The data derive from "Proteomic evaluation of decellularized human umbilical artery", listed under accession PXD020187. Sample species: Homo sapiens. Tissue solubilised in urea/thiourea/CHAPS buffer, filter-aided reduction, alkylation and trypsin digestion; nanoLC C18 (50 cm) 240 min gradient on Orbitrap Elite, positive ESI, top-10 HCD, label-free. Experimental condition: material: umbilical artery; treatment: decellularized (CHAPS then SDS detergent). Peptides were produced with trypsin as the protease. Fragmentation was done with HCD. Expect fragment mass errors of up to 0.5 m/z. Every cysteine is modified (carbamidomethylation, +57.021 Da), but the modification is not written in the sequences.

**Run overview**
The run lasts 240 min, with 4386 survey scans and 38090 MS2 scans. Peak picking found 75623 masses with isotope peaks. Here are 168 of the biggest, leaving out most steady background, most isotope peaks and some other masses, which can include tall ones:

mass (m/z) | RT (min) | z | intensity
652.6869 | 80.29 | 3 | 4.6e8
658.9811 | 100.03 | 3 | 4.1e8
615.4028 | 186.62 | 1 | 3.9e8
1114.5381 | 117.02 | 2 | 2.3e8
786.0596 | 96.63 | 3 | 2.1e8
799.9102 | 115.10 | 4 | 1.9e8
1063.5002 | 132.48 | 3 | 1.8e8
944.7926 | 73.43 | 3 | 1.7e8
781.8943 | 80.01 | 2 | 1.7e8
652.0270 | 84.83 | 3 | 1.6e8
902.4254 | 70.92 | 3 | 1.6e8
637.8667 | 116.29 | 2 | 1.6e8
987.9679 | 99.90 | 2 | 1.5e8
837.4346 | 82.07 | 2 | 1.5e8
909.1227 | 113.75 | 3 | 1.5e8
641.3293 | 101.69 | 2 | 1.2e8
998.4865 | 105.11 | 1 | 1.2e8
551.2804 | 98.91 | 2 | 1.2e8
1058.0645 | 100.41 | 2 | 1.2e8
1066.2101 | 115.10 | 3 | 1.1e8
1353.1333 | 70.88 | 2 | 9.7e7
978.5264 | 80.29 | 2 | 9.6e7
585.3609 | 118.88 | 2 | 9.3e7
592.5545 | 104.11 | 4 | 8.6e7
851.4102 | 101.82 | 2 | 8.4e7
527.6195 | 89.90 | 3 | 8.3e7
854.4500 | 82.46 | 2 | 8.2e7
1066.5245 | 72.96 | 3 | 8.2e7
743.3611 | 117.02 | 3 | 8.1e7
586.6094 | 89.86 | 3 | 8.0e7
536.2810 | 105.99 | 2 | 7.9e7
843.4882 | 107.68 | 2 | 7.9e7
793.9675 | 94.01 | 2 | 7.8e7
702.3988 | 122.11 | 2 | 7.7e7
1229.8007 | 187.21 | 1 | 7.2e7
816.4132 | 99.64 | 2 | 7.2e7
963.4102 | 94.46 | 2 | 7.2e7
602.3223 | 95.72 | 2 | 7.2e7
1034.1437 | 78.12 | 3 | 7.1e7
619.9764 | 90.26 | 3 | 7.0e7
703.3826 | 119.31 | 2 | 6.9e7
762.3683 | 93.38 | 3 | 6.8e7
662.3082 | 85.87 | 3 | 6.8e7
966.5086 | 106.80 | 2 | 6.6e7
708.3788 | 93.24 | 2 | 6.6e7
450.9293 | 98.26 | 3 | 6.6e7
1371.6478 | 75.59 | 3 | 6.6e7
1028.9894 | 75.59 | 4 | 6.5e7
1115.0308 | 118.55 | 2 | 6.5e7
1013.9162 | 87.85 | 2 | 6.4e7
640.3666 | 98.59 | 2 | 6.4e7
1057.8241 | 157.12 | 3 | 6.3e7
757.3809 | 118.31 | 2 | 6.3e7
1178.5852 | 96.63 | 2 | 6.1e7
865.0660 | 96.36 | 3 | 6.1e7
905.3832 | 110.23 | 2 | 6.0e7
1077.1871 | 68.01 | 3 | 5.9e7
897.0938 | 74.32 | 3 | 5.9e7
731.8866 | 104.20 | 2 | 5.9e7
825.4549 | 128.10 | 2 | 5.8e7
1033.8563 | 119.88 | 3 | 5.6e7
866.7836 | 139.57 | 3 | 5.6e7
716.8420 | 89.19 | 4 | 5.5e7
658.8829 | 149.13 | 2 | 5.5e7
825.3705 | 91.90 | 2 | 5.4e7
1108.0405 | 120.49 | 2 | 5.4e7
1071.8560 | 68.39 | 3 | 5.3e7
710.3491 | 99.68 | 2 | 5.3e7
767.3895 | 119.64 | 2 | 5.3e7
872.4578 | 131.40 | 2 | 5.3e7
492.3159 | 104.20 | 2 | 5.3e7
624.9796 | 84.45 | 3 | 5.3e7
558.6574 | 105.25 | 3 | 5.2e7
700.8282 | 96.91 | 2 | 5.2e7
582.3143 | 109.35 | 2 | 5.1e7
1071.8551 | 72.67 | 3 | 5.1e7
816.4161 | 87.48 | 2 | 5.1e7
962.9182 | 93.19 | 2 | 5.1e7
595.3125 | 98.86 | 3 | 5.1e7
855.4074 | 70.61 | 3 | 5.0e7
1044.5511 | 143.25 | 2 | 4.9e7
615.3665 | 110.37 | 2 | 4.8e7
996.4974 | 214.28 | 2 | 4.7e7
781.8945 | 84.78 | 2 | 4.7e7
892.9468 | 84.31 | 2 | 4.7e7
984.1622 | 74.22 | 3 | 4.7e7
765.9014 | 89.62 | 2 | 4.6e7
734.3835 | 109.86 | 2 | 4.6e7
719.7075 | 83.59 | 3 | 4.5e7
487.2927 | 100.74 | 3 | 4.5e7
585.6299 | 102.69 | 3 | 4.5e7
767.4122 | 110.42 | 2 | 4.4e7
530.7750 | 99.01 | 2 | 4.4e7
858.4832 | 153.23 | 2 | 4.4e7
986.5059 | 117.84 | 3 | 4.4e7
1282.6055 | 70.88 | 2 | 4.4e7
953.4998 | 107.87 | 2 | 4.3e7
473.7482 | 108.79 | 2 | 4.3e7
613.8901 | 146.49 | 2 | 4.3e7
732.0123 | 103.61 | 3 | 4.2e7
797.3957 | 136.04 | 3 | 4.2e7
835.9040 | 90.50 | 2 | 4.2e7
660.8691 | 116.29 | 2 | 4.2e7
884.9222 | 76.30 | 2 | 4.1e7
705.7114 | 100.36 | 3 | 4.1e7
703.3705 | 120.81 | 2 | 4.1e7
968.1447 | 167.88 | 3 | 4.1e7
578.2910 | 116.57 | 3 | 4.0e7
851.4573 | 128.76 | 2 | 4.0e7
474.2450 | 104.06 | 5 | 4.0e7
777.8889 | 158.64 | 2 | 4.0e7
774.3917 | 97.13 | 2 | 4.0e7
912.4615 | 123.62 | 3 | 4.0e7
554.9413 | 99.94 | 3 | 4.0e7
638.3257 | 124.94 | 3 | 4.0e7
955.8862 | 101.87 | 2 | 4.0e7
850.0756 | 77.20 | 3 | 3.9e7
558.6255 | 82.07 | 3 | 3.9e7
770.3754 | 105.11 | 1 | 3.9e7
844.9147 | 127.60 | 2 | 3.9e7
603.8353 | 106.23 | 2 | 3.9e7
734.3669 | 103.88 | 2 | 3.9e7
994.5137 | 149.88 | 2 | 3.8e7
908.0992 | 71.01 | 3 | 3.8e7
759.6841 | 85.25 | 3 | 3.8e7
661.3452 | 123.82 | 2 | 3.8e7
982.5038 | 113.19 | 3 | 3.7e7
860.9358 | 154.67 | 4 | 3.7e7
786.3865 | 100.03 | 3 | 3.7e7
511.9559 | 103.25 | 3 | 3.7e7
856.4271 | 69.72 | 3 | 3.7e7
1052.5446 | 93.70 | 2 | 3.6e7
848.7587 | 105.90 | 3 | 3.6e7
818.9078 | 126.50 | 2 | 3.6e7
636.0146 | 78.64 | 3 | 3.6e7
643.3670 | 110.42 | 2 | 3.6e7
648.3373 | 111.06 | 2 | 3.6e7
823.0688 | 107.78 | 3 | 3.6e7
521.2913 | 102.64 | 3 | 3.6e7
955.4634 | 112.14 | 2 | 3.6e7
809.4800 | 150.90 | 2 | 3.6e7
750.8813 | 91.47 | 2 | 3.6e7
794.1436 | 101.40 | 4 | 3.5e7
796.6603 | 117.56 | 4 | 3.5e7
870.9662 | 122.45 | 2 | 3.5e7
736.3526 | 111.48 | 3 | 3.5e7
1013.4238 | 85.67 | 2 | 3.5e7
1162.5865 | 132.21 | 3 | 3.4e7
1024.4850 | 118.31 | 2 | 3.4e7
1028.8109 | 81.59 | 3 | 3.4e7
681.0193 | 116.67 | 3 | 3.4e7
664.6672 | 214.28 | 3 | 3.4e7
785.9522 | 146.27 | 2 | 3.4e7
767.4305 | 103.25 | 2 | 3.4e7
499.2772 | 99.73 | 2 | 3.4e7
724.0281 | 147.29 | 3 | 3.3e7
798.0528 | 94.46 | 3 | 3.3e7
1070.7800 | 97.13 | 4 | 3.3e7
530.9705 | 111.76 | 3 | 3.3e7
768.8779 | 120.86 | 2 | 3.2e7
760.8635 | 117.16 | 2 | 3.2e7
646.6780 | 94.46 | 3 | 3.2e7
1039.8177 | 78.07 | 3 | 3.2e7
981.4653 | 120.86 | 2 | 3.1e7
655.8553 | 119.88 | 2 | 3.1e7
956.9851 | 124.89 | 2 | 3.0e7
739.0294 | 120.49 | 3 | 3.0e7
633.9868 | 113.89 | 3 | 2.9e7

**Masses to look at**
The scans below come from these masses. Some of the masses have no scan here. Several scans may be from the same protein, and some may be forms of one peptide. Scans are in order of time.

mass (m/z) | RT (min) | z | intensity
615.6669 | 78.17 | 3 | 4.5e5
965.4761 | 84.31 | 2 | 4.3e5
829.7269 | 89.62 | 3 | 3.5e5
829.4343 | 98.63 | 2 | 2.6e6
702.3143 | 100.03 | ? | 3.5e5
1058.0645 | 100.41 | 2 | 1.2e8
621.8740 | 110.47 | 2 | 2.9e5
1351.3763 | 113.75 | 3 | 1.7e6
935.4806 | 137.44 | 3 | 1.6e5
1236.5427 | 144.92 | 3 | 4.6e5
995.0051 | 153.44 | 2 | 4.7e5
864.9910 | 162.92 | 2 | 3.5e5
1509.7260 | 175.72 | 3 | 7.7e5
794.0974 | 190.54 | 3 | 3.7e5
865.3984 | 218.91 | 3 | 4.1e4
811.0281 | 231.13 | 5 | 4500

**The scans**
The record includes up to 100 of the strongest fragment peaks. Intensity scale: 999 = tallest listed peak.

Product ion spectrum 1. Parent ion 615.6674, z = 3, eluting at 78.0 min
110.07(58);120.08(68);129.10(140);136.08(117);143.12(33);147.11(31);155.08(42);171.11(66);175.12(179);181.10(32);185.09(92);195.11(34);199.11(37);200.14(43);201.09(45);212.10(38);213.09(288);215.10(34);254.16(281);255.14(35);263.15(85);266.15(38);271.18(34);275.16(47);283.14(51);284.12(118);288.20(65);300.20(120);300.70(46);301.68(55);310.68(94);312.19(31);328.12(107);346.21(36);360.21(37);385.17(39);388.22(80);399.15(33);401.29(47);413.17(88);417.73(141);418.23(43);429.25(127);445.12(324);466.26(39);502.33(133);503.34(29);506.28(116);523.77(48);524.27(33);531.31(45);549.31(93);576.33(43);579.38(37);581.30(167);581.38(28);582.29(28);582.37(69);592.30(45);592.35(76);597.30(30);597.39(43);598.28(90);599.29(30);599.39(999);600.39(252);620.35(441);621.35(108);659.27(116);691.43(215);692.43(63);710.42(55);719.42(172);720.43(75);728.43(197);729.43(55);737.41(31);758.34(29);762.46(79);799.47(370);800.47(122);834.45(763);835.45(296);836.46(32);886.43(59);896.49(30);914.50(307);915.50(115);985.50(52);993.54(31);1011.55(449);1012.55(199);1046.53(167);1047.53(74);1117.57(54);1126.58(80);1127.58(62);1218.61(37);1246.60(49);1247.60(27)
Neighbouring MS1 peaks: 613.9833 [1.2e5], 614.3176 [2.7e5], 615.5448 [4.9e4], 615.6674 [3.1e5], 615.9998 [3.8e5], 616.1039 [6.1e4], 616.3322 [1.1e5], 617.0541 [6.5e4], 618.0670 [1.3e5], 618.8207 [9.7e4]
Peak labels: y_1 +R (175.12), y_2 +L (288.20), y_3 +L (401.29), y_4 +T (502.33), y_5 +P (599.39), y_5²⁺ (300.20), y_6 +E (728.43), y_7 +A (799.47), y_8 +D (914.50), y_9 +P (1011.55), y_9²⁺ (506.28), y_10 +D (1126.58), b_2 +PR (254.16), b_5 +PPT (549.31), b_5²⁺ (275.16), b_6 +A (620.35), b_6²⁺ (310.68), b_7 +V (719.42), b_7²⁺ (360.21), b_8 +D (834.45), b_8²⁺ (417.73), b_9²⁺ +P (466.26), b_10 +D (1046.53), b_10²⁺ (523.77), b_11 +A (1117.57), b_12 +E (1246.60), y_2-NH3 (271.18), y_5-H2O (581.30), y_6-H2O (710.42), y_8-H2O (896.49), y_9-H2O (993.54), b_5-H2O (531.31), a_7 (691.43), y_4 M+1 (503.34), y_5 M+1 (600.39), b_6 M+1 (621.35), b_7 M+1 (720.43), y_6 M+1 (729.43), y_7 M+1 (800.47), b_8 M+1 (835.45), y_8 M+1 (915.50), y_9 M+1 (1012.55), b_10 M+1 (1047.53), y_10 M+1 (1127.58), b_12 M+1 (1247.60)
Hits:
* PRPPTAVDPDAEPTLLR, 90%

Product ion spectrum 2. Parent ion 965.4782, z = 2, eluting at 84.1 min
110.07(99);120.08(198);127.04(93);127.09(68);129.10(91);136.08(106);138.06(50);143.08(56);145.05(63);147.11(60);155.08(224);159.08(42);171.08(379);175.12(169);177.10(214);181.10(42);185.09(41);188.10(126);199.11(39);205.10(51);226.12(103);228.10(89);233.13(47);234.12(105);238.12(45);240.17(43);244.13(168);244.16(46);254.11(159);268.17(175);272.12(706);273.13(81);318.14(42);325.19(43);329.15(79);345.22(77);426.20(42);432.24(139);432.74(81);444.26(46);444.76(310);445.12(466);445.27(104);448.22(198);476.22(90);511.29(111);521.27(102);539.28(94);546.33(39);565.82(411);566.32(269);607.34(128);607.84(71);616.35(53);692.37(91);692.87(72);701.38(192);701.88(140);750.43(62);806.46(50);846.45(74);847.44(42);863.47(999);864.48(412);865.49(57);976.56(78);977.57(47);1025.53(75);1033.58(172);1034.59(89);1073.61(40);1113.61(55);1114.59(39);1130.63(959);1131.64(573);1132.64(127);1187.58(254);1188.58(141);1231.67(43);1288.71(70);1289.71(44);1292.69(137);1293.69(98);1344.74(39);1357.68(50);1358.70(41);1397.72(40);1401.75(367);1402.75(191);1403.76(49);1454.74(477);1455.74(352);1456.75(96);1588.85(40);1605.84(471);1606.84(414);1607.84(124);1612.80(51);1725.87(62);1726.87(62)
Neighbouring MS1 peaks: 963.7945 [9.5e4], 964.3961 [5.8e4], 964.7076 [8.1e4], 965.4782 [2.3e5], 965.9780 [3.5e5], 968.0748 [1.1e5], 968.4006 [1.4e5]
Peak labels: no ion series assigned
Hits: unassigned

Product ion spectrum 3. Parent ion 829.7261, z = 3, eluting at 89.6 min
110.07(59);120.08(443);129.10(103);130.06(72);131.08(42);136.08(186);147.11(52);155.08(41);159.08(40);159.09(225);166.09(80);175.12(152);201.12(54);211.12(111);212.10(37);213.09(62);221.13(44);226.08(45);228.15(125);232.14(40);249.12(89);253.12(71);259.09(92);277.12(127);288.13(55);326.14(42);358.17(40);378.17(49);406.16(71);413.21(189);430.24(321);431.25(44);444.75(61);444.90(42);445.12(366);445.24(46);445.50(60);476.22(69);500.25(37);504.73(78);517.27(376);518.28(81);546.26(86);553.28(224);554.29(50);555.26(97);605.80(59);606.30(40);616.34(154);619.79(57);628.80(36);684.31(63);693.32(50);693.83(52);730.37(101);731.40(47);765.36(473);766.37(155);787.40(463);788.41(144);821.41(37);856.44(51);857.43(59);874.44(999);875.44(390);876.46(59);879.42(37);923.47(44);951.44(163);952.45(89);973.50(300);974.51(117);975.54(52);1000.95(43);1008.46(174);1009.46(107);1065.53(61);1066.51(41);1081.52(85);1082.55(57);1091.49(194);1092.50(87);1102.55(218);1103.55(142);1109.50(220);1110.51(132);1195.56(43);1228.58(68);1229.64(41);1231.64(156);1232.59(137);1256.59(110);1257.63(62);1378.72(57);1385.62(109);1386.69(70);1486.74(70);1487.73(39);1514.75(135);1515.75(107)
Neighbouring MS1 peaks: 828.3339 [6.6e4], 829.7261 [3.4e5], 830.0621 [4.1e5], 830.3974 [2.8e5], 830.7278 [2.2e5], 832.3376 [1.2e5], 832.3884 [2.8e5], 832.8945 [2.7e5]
Peak labels: no ion series assigned
Hits: none found

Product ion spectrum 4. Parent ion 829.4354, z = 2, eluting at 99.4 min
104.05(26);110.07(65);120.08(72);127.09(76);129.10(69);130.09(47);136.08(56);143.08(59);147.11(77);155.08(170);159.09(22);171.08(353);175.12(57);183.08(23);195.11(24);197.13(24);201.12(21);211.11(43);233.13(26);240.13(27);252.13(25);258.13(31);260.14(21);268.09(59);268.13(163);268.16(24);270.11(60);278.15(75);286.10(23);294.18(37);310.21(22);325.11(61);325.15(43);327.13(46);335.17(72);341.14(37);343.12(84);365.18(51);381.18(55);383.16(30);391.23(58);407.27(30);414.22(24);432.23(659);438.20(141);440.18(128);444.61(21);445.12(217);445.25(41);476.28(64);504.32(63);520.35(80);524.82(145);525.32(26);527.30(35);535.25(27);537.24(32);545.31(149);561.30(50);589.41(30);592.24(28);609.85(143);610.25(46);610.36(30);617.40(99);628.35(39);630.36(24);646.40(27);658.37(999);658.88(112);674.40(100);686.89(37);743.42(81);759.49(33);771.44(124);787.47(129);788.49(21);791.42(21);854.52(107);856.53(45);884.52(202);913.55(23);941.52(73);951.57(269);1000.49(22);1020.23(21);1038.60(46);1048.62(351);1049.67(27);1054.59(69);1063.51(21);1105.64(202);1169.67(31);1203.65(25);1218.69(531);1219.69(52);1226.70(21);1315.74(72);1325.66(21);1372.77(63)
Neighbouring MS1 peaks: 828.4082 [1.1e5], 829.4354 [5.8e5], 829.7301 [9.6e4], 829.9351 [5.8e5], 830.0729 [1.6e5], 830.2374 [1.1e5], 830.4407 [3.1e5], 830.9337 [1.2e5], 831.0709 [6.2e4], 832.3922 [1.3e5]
Peak labels: y_1 +K (147.11), y_8 (854.52), b_4 (545.31), b_5 +T (646.40), b_12 (1325.66), y_2-NH3 (201.12), b_2-NH3 (268.13), b_4-H2O (527.30), b_5-H2O (628.35), b_7-NH3 (787.47), y_4 or b_3 (432.23), imm. H (110.07), b_7-NH3 M+1 (788.49)
Hits:
* RQM[Oxidation]LTASHTLAVDAK, 60%

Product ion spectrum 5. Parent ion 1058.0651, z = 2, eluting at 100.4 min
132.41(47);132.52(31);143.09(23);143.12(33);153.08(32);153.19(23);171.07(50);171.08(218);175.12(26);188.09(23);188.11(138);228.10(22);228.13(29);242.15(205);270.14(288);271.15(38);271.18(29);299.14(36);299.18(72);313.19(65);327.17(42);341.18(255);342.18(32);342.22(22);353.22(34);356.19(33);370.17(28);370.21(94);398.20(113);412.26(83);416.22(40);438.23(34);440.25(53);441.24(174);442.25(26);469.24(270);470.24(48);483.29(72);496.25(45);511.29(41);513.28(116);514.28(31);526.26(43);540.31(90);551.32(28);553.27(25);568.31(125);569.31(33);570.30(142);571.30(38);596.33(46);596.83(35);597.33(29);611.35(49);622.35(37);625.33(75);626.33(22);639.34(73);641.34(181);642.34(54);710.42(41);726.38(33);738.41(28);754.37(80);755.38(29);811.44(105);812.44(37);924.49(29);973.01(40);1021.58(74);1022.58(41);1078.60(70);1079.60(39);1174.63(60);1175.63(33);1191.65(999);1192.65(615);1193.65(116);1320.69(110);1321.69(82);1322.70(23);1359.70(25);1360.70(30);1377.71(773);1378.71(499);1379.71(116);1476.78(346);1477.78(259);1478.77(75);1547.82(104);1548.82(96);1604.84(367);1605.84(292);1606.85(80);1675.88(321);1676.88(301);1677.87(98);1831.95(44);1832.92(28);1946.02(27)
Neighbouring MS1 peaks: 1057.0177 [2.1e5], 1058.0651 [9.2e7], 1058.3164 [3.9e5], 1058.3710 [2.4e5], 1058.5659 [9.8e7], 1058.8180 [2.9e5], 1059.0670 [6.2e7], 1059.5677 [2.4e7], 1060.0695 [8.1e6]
Peak labels: y_1 +R (175.12), y_10 (1191.65), y_10²⁺ (596.33), y_14 (1547.82), b_2 +IR (270.14), b_3 +Q (398.20), b_5 +GL (568.31), b_9 (924.49), b_12²⁺ +DIK (641.34), y_10-NH3 (1174.63), b_4-NH3 (438.23), b_5-NH3 (551.32), b_10-H2O (1021.58), b_13-H2O (1377.71), b_14-H2O (1476.78), a_2 (242.15), a_3 (370.21), a_5 (540.31), b_5 M+1 (569.31), y_10-NH3 M+1 (1175.63), y_10 M+1 (1192.65), b_13-H2O M+1 (1378.71), y_14 M+1 (1548.82)
Hits:
* IRQGLPATSDIKDVDSLMR, 80%
* IRQGLAPTSDIKDVDSLMR, 10%

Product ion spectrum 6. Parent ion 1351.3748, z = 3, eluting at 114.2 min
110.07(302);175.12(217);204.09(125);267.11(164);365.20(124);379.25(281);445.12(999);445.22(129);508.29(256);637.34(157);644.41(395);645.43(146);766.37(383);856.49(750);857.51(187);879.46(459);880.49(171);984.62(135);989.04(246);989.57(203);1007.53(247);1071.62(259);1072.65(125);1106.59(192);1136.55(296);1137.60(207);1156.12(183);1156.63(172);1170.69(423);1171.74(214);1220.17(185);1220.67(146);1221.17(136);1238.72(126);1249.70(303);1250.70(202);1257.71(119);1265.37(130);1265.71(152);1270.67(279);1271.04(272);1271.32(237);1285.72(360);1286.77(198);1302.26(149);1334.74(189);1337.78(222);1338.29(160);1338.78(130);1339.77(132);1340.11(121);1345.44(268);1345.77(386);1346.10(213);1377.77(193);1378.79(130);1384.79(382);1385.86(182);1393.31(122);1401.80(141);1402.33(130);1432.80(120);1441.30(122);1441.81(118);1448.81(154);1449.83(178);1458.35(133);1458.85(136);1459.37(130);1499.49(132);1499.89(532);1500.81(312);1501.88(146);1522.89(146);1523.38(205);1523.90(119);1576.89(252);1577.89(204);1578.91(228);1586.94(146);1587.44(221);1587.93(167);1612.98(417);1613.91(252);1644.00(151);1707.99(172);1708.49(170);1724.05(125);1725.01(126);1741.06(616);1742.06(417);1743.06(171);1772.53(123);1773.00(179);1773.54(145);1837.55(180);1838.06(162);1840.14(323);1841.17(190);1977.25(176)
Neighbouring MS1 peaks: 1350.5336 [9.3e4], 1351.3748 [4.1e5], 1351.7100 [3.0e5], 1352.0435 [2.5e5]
Peak labels: y_1 +R (175.12), y_6 (644.41), y_8 +PD (856.49), y_9 +K (984.62), y_10 +S (1071.62), y_11 +V (1170.69), y_12 +D (1285.72), y_13 +V (1384.79), y_14 +D (1499.89), y_15 +I (1612.98), y_16 +Q (1741.06), y_17 +V (1840.14), y_18²⁺ +H (989.04), y_23²⁺ (1302.26), y_24²⁺ +A (1337.78), y_25²⁺ +Q (1401.80), y_26²⁺ +L (1458.35), y_27²⁺ +E (1522.89), y_28²⁺ +Q (1586.94), y_30²⁺ +EI (1707.99), y_31²⁺ +E (1772.53), y_33³⁺ +HE (1270.67), b_3 +KLH (379.25), b_4 +E (508.29), b_5 +E (637.34), b_6 +E (766.37), b_7 +I (879.46), b_8 +Q (1007.53), b_9 +E (1136.55), b_10 +L (1249.70), b_11 +Q (1377.77), b_12 +A (1448.81), b_13 +Q (1576.89), b_18²⁺ (1106.59), b_19²⁺ +V (1156.12), b_20²⁺ +Q (1220.17), b_24²⁺ (1441.30), b_32-H2O²⁺ (1838.06), imm. H (110.07), y_6 M+1 (645.43), y_8 M+1 (857.51), b_7 M+1 (880.49), y_10 M+1 (1072.65), b_9 M+1 (1137.60), y_11 M+1 (1171.74), b_10 M+1 (1250.70), y_12 M+1 (1286.77), b_11 M+1 (1378.79), y_13 M+1 (1385.86), y_14 M+1 (1500.81), b_13 M+1 (1577.89), y_15 M+1 (1613.91), y_16 M+1 (1742.06), y_17 M+1 (1841.17)
Hits:
* KLHEEEIQELQAQIQEQHVQIDVDVSKPDLTAALR as its M+1 isotope, 30%
* KLHEEEIQELQ[Deamidated]AQIQEQHVQIDVDVSKPDLTAALR, 20%
* KLHEEEIQELQAQIQEQHVQ[Deamidated]IDVDVSKPDLTAALR, 15%
* KLHEEEIQELQAQIQEQ[Deamidated]HVQIDVDVSKPDLTAALR, 10%

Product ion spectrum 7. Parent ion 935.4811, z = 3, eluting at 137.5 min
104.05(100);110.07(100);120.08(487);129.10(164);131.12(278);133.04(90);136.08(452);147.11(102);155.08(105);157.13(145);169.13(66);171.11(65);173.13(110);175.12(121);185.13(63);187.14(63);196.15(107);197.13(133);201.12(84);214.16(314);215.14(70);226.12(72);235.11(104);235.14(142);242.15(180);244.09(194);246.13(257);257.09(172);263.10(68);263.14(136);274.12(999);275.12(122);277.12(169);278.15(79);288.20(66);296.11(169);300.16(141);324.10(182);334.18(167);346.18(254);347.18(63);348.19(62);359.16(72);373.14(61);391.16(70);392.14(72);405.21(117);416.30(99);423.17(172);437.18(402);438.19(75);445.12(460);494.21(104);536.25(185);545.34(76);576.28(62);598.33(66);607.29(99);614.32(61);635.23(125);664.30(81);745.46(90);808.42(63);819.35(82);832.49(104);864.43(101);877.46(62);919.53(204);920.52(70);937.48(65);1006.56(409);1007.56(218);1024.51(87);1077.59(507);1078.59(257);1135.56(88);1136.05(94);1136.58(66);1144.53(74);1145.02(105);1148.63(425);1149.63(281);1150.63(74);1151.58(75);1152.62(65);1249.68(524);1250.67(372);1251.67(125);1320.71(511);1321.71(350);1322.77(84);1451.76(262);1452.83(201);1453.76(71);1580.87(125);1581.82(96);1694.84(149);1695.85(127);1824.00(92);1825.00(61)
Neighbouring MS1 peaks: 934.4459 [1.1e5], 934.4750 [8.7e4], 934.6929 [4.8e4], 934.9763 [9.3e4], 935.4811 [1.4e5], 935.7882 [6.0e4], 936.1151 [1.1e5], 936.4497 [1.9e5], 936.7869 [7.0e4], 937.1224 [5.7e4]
Peak labels: y_4 (392.14), y_10 (1077.59), y_21²⁺ (1136.05), b_2 +TA (173.13), b_3 +A (244.09), b_4²⁺ +P (171.11), b_7²⁺ +PPR (346.18), b_16²⁺ (808.42), b_17²⁺ +I (864.43), y_3-NH3 (288.20), b_2-H2O (155.08), b_3-H2O (226.12), imm. F (120.08), imm. Y (136.08), y_10 M+1 (1078.59)
Hits:
* TAAPPPRLPGPYPADIIPFSEPQSQAS, 90%

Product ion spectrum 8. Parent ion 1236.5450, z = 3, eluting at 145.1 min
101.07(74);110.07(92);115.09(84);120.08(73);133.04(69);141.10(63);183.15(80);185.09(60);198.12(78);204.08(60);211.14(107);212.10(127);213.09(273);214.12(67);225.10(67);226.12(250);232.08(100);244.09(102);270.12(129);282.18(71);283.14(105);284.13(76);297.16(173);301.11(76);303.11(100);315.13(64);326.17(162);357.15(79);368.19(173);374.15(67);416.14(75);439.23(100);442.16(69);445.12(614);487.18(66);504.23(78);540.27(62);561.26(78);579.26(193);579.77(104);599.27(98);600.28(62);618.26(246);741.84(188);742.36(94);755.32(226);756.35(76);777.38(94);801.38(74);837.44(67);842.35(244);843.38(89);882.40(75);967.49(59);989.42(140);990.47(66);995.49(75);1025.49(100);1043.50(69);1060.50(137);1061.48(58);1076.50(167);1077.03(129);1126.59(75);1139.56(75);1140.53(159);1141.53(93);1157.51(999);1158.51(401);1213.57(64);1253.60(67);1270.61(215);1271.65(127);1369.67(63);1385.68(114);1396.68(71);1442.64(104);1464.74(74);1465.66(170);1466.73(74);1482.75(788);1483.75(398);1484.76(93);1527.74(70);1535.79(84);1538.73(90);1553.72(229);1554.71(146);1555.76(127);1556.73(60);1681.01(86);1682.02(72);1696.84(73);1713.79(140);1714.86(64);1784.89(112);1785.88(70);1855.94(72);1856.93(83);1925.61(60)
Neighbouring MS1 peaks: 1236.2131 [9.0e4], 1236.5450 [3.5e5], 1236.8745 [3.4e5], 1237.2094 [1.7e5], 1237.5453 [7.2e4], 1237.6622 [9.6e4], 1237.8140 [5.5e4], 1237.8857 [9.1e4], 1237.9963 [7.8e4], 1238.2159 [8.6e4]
Peak labels: y_2 +KR (303.11), y_9 (1140.53), y_14²⁺ (842.35), y_31³⁺ (1060.50), b_2²⁺ +MP (115.09), b_6 (599.27), b_16 (1465.66), b_23²⁺ (1077.03), y_4-H2O (487.18), y_6-NH3 (777.38), y_10-H2O (1253.60), b_2-H2O (211.14), imm. F (120.08), y_9 M+1 (1141.53), b_16 M+1 (1466.73)
Hits:
* MPVAEAPQVAGGQGDGGDGEEAEPEGMFKACEDSKR as its M+1 isotope, 30%

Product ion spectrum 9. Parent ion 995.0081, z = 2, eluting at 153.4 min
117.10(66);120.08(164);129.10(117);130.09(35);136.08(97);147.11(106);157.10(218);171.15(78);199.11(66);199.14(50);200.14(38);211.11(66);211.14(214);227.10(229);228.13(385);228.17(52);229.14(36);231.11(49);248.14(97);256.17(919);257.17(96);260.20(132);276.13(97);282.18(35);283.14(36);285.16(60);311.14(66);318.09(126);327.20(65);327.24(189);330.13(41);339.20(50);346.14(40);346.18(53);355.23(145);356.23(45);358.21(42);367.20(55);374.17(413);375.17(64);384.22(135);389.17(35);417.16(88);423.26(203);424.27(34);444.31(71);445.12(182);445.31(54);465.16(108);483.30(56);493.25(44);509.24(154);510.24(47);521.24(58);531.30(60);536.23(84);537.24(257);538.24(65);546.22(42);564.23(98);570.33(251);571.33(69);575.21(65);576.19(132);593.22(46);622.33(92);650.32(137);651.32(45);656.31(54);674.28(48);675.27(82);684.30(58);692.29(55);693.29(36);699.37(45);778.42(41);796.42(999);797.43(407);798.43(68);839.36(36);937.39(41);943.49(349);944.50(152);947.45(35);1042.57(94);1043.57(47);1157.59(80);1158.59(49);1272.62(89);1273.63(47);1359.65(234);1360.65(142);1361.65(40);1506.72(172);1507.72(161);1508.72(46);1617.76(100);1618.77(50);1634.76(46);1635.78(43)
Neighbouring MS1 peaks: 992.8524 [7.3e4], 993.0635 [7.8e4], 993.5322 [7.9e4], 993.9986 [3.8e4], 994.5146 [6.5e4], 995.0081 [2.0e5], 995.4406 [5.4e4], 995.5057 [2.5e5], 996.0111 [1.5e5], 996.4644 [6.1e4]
Peak labels: y_1 +K (147.11), y_2 +L (260.20), y_3 +Y (423.26), y_4 +F (570.33), y_6 +PE (796.42), y_7 +F (943.49), y_8 +V (1042.57), y_9 +D (1157.59), b_2 +VG (157.10), b_3 +V (256.17), b_4 +V (355.23), b_5 +Q (483.30), y_6-H2O (778.42), b_5-H2O (465.16), b_12-NH3 (1272.62), a_3 (228.13), a_4 (327.24), a_2 or y_1-H2O (129.10), imm. F (120.08), imm. Y (136.08), b_4 M+1 (356.23), y_3 M+1 (424.27), y_4 M+1 (571.33), y_6 M+1 (797.43), y_7 M+1 (944.50), y_8 M+1 (1043.57), y_9 M+1 (1158.59), b_12-NH3 M+1 (1273.63)
Hits:
* VGVVQFSNDVFPEFYLK as its M+1 isotope, 90%
* CPPKFSNNPKELTVETK, 5%

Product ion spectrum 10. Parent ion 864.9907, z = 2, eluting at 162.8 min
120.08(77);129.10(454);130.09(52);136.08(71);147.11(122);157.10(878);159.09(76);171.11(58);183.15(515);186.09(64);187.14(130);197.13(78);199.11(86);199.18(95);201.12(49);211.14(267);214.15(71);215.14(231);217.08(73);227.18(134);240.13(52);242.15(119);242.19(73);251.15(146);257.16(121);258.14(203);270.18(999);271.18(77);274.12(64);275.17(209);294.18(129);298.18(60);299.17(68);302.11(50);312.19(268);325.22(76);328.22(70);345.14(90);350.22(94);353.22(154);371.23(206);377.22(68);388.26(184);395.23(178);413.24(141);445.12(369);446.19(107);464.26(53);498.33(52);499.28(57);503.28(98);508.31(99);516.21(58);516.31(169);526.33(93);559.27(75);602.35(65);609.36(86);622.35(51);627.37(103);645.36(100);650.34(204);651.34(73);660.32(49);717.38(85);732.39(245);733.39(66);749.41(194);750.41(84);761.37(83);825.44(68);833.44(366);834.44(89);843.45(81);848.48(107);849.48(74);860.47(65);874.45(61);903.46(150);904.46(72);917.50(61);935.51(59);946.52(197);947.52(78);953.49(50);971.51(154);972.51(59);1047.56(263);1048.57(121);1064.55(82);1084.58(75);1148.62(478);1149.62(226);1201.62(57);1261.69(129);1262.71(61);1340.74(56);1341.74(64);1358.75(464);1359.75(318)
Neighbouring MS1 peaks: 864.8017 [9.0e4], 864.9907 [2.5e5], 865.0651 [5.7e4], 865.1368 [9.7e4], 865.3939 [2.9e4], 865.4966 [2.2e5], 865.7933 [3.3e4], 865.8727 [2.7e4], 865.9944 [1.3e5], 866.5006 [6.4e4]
Peak labels: y_1 +K (147.11), y_2 +Q (275.17), y_3 +L (388.26), y_8 (1047.56), y_9²⁺ +R (602.35), b_2 +AV (171.11), b_4 +EL (413.24), b_5 +L (526.33), b_11 (1341.74), y_1-H2O (129.10), y_2-H2O (257.16), y_2-NH3 (258.14), y_3-NH3 (371.23), y_4-H2O (499.28), b_4-H2O (395.23), b_5-H2O (508.31), b_8-NH3 (953.49), a_5 (498.33), y_8 M+1 (1048.57)
Hits:
* AVELLRKCLEELQK, 70%
* EVVVAESELQKELKK, 10%

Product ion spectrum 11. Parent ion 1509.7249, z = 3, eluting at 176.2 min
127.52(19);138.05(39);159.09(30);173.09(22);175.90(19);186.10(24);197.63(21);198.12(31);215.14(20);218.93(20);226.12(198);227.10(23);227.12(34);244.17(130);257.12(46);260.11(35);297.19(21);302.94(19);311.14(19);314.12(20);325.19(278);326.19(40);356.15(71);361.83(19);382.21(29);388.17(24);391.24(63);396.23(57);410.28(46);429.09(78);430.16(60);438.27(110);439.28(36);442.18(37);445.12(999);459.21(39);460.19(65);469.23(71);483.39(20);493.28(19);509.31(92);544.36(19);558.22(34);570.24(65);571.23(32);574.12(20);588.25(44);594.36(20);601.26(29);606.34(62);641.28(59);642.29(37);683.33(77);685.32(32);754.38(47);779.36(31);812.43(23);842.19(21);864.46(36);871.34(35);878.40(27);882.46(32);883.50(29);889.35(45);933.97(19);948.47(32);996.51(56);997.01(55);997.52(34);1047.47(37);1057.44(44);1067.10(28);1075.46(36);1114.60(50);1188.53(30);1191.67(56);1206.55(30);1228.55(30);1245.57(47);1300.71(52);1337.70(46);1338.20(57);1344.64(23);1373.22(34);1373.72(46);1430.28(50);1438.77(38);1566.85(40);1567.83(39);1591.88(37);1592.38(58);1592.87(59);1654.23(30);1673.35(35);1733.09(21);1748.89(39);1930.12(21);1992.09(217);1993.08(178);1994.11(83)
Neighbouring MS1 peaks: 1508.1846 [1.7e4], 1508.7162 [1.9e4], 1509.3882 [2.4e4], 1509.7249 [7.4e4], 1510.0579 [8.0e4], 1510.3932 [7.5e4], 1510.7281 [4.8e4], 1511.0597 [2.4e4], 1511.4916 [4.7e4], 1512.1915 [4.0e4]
Peak labels: y_2 +PK (244.17), y_3 +F (391.24), y_4²⁺ +Q (260.11), y_5 +S (606.34), y_7 +YL (882.46), y_9 +MT (1114.60), y_11 +SV (1300.71), y_13 +EH (1566.85), y_17 (1992.09), y_17²⁺ (996.51), y_23²⁺ (1337.70), y_24²⁺ +A (1373.22), y_28²⁺ (1591.88), b_4 (460.19), b_5 +Q (588.25), b_8 +ADD (889.35), b_8²⁺ (445.12), b_9 +W (1075.46), b_10 +L (1188.53), b_11 +G (1245.57), b_12 +V (1344.64), y_2-H2O (226.12), y_7-H2O (864.46), b_4-H2O (442.18), b_5-H2O (570.24), b_6-H2O (641.28), b_8-H2O (871.34), b_9-H2O (1057.44), b_11-NH3 (1228.55), a_2 (173.09), a_9 (1047.47), imm. W (159.09), y_13 M+1 (1567.83), y_17 M+1 (1993.08)
Hits:
* EAMQQADDWLGVPQVIAPEEIVDPNVDEHSVMTYLSQFPK as its M+1 isotope, 40%
* EAMQQADDWLGVPQVIAPEEIVDPN[Deamidated]VDEHSVMTYLSQFPK, 30%

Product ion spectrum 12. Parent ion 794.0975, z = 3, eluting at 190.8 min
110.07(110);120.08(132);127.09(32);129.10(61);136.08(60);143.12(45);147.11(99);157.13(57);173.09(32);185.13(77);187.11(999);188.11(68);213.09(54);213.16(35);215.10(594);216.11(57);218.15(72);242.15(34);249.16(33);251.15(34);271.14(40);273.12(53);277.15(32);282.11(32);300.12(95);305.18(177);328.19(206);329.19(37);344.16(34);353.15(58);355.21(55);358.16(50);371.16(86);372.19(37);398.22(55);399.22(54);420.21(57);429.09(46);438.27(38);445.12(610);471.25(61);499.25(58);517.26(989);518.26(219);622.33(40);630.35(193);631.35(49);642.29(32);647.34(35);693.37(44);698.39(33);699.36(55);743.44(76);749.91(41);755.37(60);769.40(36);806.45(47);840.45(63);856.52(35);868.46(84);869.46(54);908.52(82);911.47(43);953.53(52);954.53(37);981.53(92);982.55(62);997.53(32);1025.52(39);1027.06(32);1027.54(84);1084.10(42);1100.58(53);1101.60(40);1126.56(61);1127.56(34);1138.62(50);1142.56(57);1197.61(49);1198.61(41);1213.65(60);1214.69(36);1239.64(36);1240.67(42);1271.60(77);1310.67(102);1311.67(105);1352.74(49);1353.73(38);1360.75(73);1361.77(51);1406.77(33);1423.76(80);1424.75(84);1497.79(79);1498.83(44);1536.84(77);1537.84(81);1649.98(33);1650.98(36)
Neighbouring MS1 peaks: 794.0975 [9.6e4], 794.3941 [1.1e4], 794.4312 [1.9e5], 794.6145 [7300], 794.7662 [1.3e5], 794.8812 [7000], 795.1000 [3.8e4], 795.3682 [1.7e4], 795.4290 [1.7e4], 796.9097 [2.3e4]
Peak labels: y_1 +K (147.11), y_2 +A (218.15), y_2²⁺ (110.07), y_5 +LGG (445.12), y_16²⁺ (749.91), y_19²⁺ +MVS (908.52), y_23²⁺ (1126.56), b_7²⁺ (398.22), b_13 (1310.67), b_14 +N (1424.75), b_15 +I (1537.84), b_15²⁺ (769.40), y_1-H2O (129.10), y_15-H2O (1352.74), y_20-NH3²⁺ or y_20-H2O²⁺ (981.53), imm. Y (136.08)
Hits:
* KSVSYMVSKEGGGNISVIVLGGAK, 90%

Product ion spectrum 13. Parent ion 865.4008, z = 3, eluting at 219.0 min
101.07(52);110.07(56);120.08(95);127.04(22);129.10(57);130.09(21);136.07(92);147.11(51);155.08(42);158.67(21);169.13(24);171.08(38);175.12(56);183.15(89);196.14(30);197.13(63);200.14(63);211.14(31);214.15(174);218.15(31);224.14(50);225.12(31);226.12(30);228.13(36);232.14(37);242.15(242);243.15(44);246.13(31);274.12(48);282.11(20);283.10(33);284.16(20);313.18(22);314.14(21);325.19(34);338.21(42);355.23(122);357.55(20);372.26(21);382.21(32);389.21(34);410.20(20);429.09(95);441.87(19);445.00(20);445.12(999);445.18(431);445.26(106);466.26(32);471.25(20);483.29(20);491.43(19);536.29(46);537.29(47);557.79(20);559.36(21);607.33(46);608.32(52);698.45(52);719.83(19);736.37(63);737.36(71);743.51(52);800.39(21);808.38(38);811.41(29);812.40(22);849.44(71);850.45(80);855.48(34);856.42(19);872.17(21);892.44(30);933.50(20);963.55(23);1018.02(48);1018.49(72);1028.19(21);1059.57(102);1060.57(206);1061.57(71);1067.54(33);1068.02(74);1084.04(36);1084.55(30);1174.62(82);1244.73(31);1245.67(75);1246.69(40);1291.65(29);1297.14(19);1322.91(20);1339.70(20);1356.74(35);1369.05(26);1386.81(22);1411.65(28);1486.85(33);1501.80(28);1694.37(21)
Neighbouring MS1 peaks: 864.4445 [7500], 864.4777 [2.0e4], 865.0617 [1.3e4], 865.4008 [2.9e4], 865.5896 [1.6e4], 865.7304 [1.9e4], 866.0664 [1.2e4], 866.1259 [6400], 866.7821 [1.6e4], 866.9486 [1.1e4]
Peak labels: y_1 +R (175.12), y_2 +V (274.12), y_9²⁺ (429.09), y_31²⁺ (1084.04), b_3 +AAG (200.14), b_3-NH3 (183.15), b_4-H2O²⁺ (120.08), b_7-H2O (410.20)
Hits:
* AAGGGGGGGGGGGGGGGGGGVGGGGAGGGAGGGRSPVR, 60%
* LCYVALDFEQEM[Oxidation]ATVASSSSLEK, 5%

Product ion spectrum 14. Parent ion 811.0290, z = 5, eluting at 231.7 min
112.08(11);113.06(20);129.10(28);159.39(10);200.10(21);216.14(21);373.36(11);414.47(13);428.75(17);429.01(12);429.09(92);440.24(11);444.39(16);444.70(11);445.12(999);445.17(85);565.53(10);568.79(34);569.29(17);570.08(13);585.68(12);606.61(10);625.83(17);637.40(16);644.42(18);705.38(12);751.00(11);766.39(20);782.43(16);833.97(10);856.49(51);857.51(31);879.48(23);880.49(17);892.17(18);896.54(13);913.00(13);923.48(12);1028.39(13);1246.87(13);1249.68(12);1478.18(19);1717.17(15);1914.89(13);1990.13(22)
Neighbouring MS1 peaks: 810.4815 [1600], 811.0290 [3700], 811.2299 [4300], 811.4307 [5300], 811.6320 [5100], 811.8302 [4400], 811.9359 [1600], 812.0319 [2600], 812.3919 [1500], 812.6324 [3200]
Peak labels: y_4²⁺ (216.14), y_6 +LT (644.42), y_8 +PD (856.49), y_8²⁺ (429.09), b_5 (637.40), b_6 +E (766.39), b_7 +I (879.48), b_9²⁺ +QE (568.79), b_10 +L (1249.68), y_8 M+1 (857.51)
Hits:
* KLHEEEIQELQAQIQEQHVQIDVDVSKPDLTAALR, 90%

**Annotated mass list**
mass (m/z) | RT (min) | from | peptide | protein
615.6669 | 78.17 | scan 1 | PRPPTAVDPDAEPTLLR | -
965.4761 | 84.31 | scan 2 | unknown | -
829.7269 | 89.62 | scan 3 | unknown | -
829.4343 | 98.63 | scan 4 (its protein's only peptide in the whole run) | RQM[Oxidation]LTASHTLAVDAK (uncertain) | PTK2B, if the peptide is right (rests on one peptide)
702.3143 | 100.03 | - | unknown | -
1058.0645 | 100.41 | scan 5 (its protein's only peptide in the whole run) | IRQGLPATSDIKDVDSLMR (uncertain) | ATP8A1, if the peptide is right (rests on one peptide)
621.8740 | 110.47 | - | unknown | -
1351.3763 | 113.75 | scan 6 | KLHEEEIQELQAQIQEQHVQIDVDVSKPDLTAALR as its M+1 isotope (only a guess) | VIM, if the peptide is right
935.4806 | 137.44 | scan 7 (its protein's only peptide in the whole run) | TAAPPPRLPGPYPADIIPFSEPQSQAS | ARHGEF4 (rests on one peptide)
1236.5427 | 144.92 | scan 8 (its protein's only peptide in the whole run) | MPVAEAPQVAGGQGDGGDGEEAEPEGMFKACEDSKR as its M+1 isotope (only a guess) | TMPRSS6, if the peptide is right (rests on one peptide)
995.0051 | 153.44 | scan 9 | VGVVQFSNDVFPEFYLK as its M+1 isotope | COL6A3
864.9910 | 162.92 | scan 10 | AVELLRKCLEELQK (uncertain) | -
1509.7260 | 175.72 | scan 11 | EAMQQADDWLGVPQVIAPEEIVDPNVDEHSVMTYLSQFPK as its M+1 isotope (only a guess) | FLNC, if the peptide is right
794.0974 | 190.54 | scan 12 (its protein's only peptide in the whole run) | KSVSYMVSKEGGGNISVIVLGGAK | MOGAT1 (rests on one peptide)
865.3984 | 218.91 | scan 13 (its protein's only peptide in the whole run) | AAGGGGGGGGGGGGGGGGGGVGGGGAGGGAGGGRSPVR (uncertain) | SHOX2, if the peptide is right (rests on one peptide)
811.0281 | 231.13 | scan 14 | KLHEEEIQELQAQIQEQHVQIDVDVSKPDLTAALR | VIM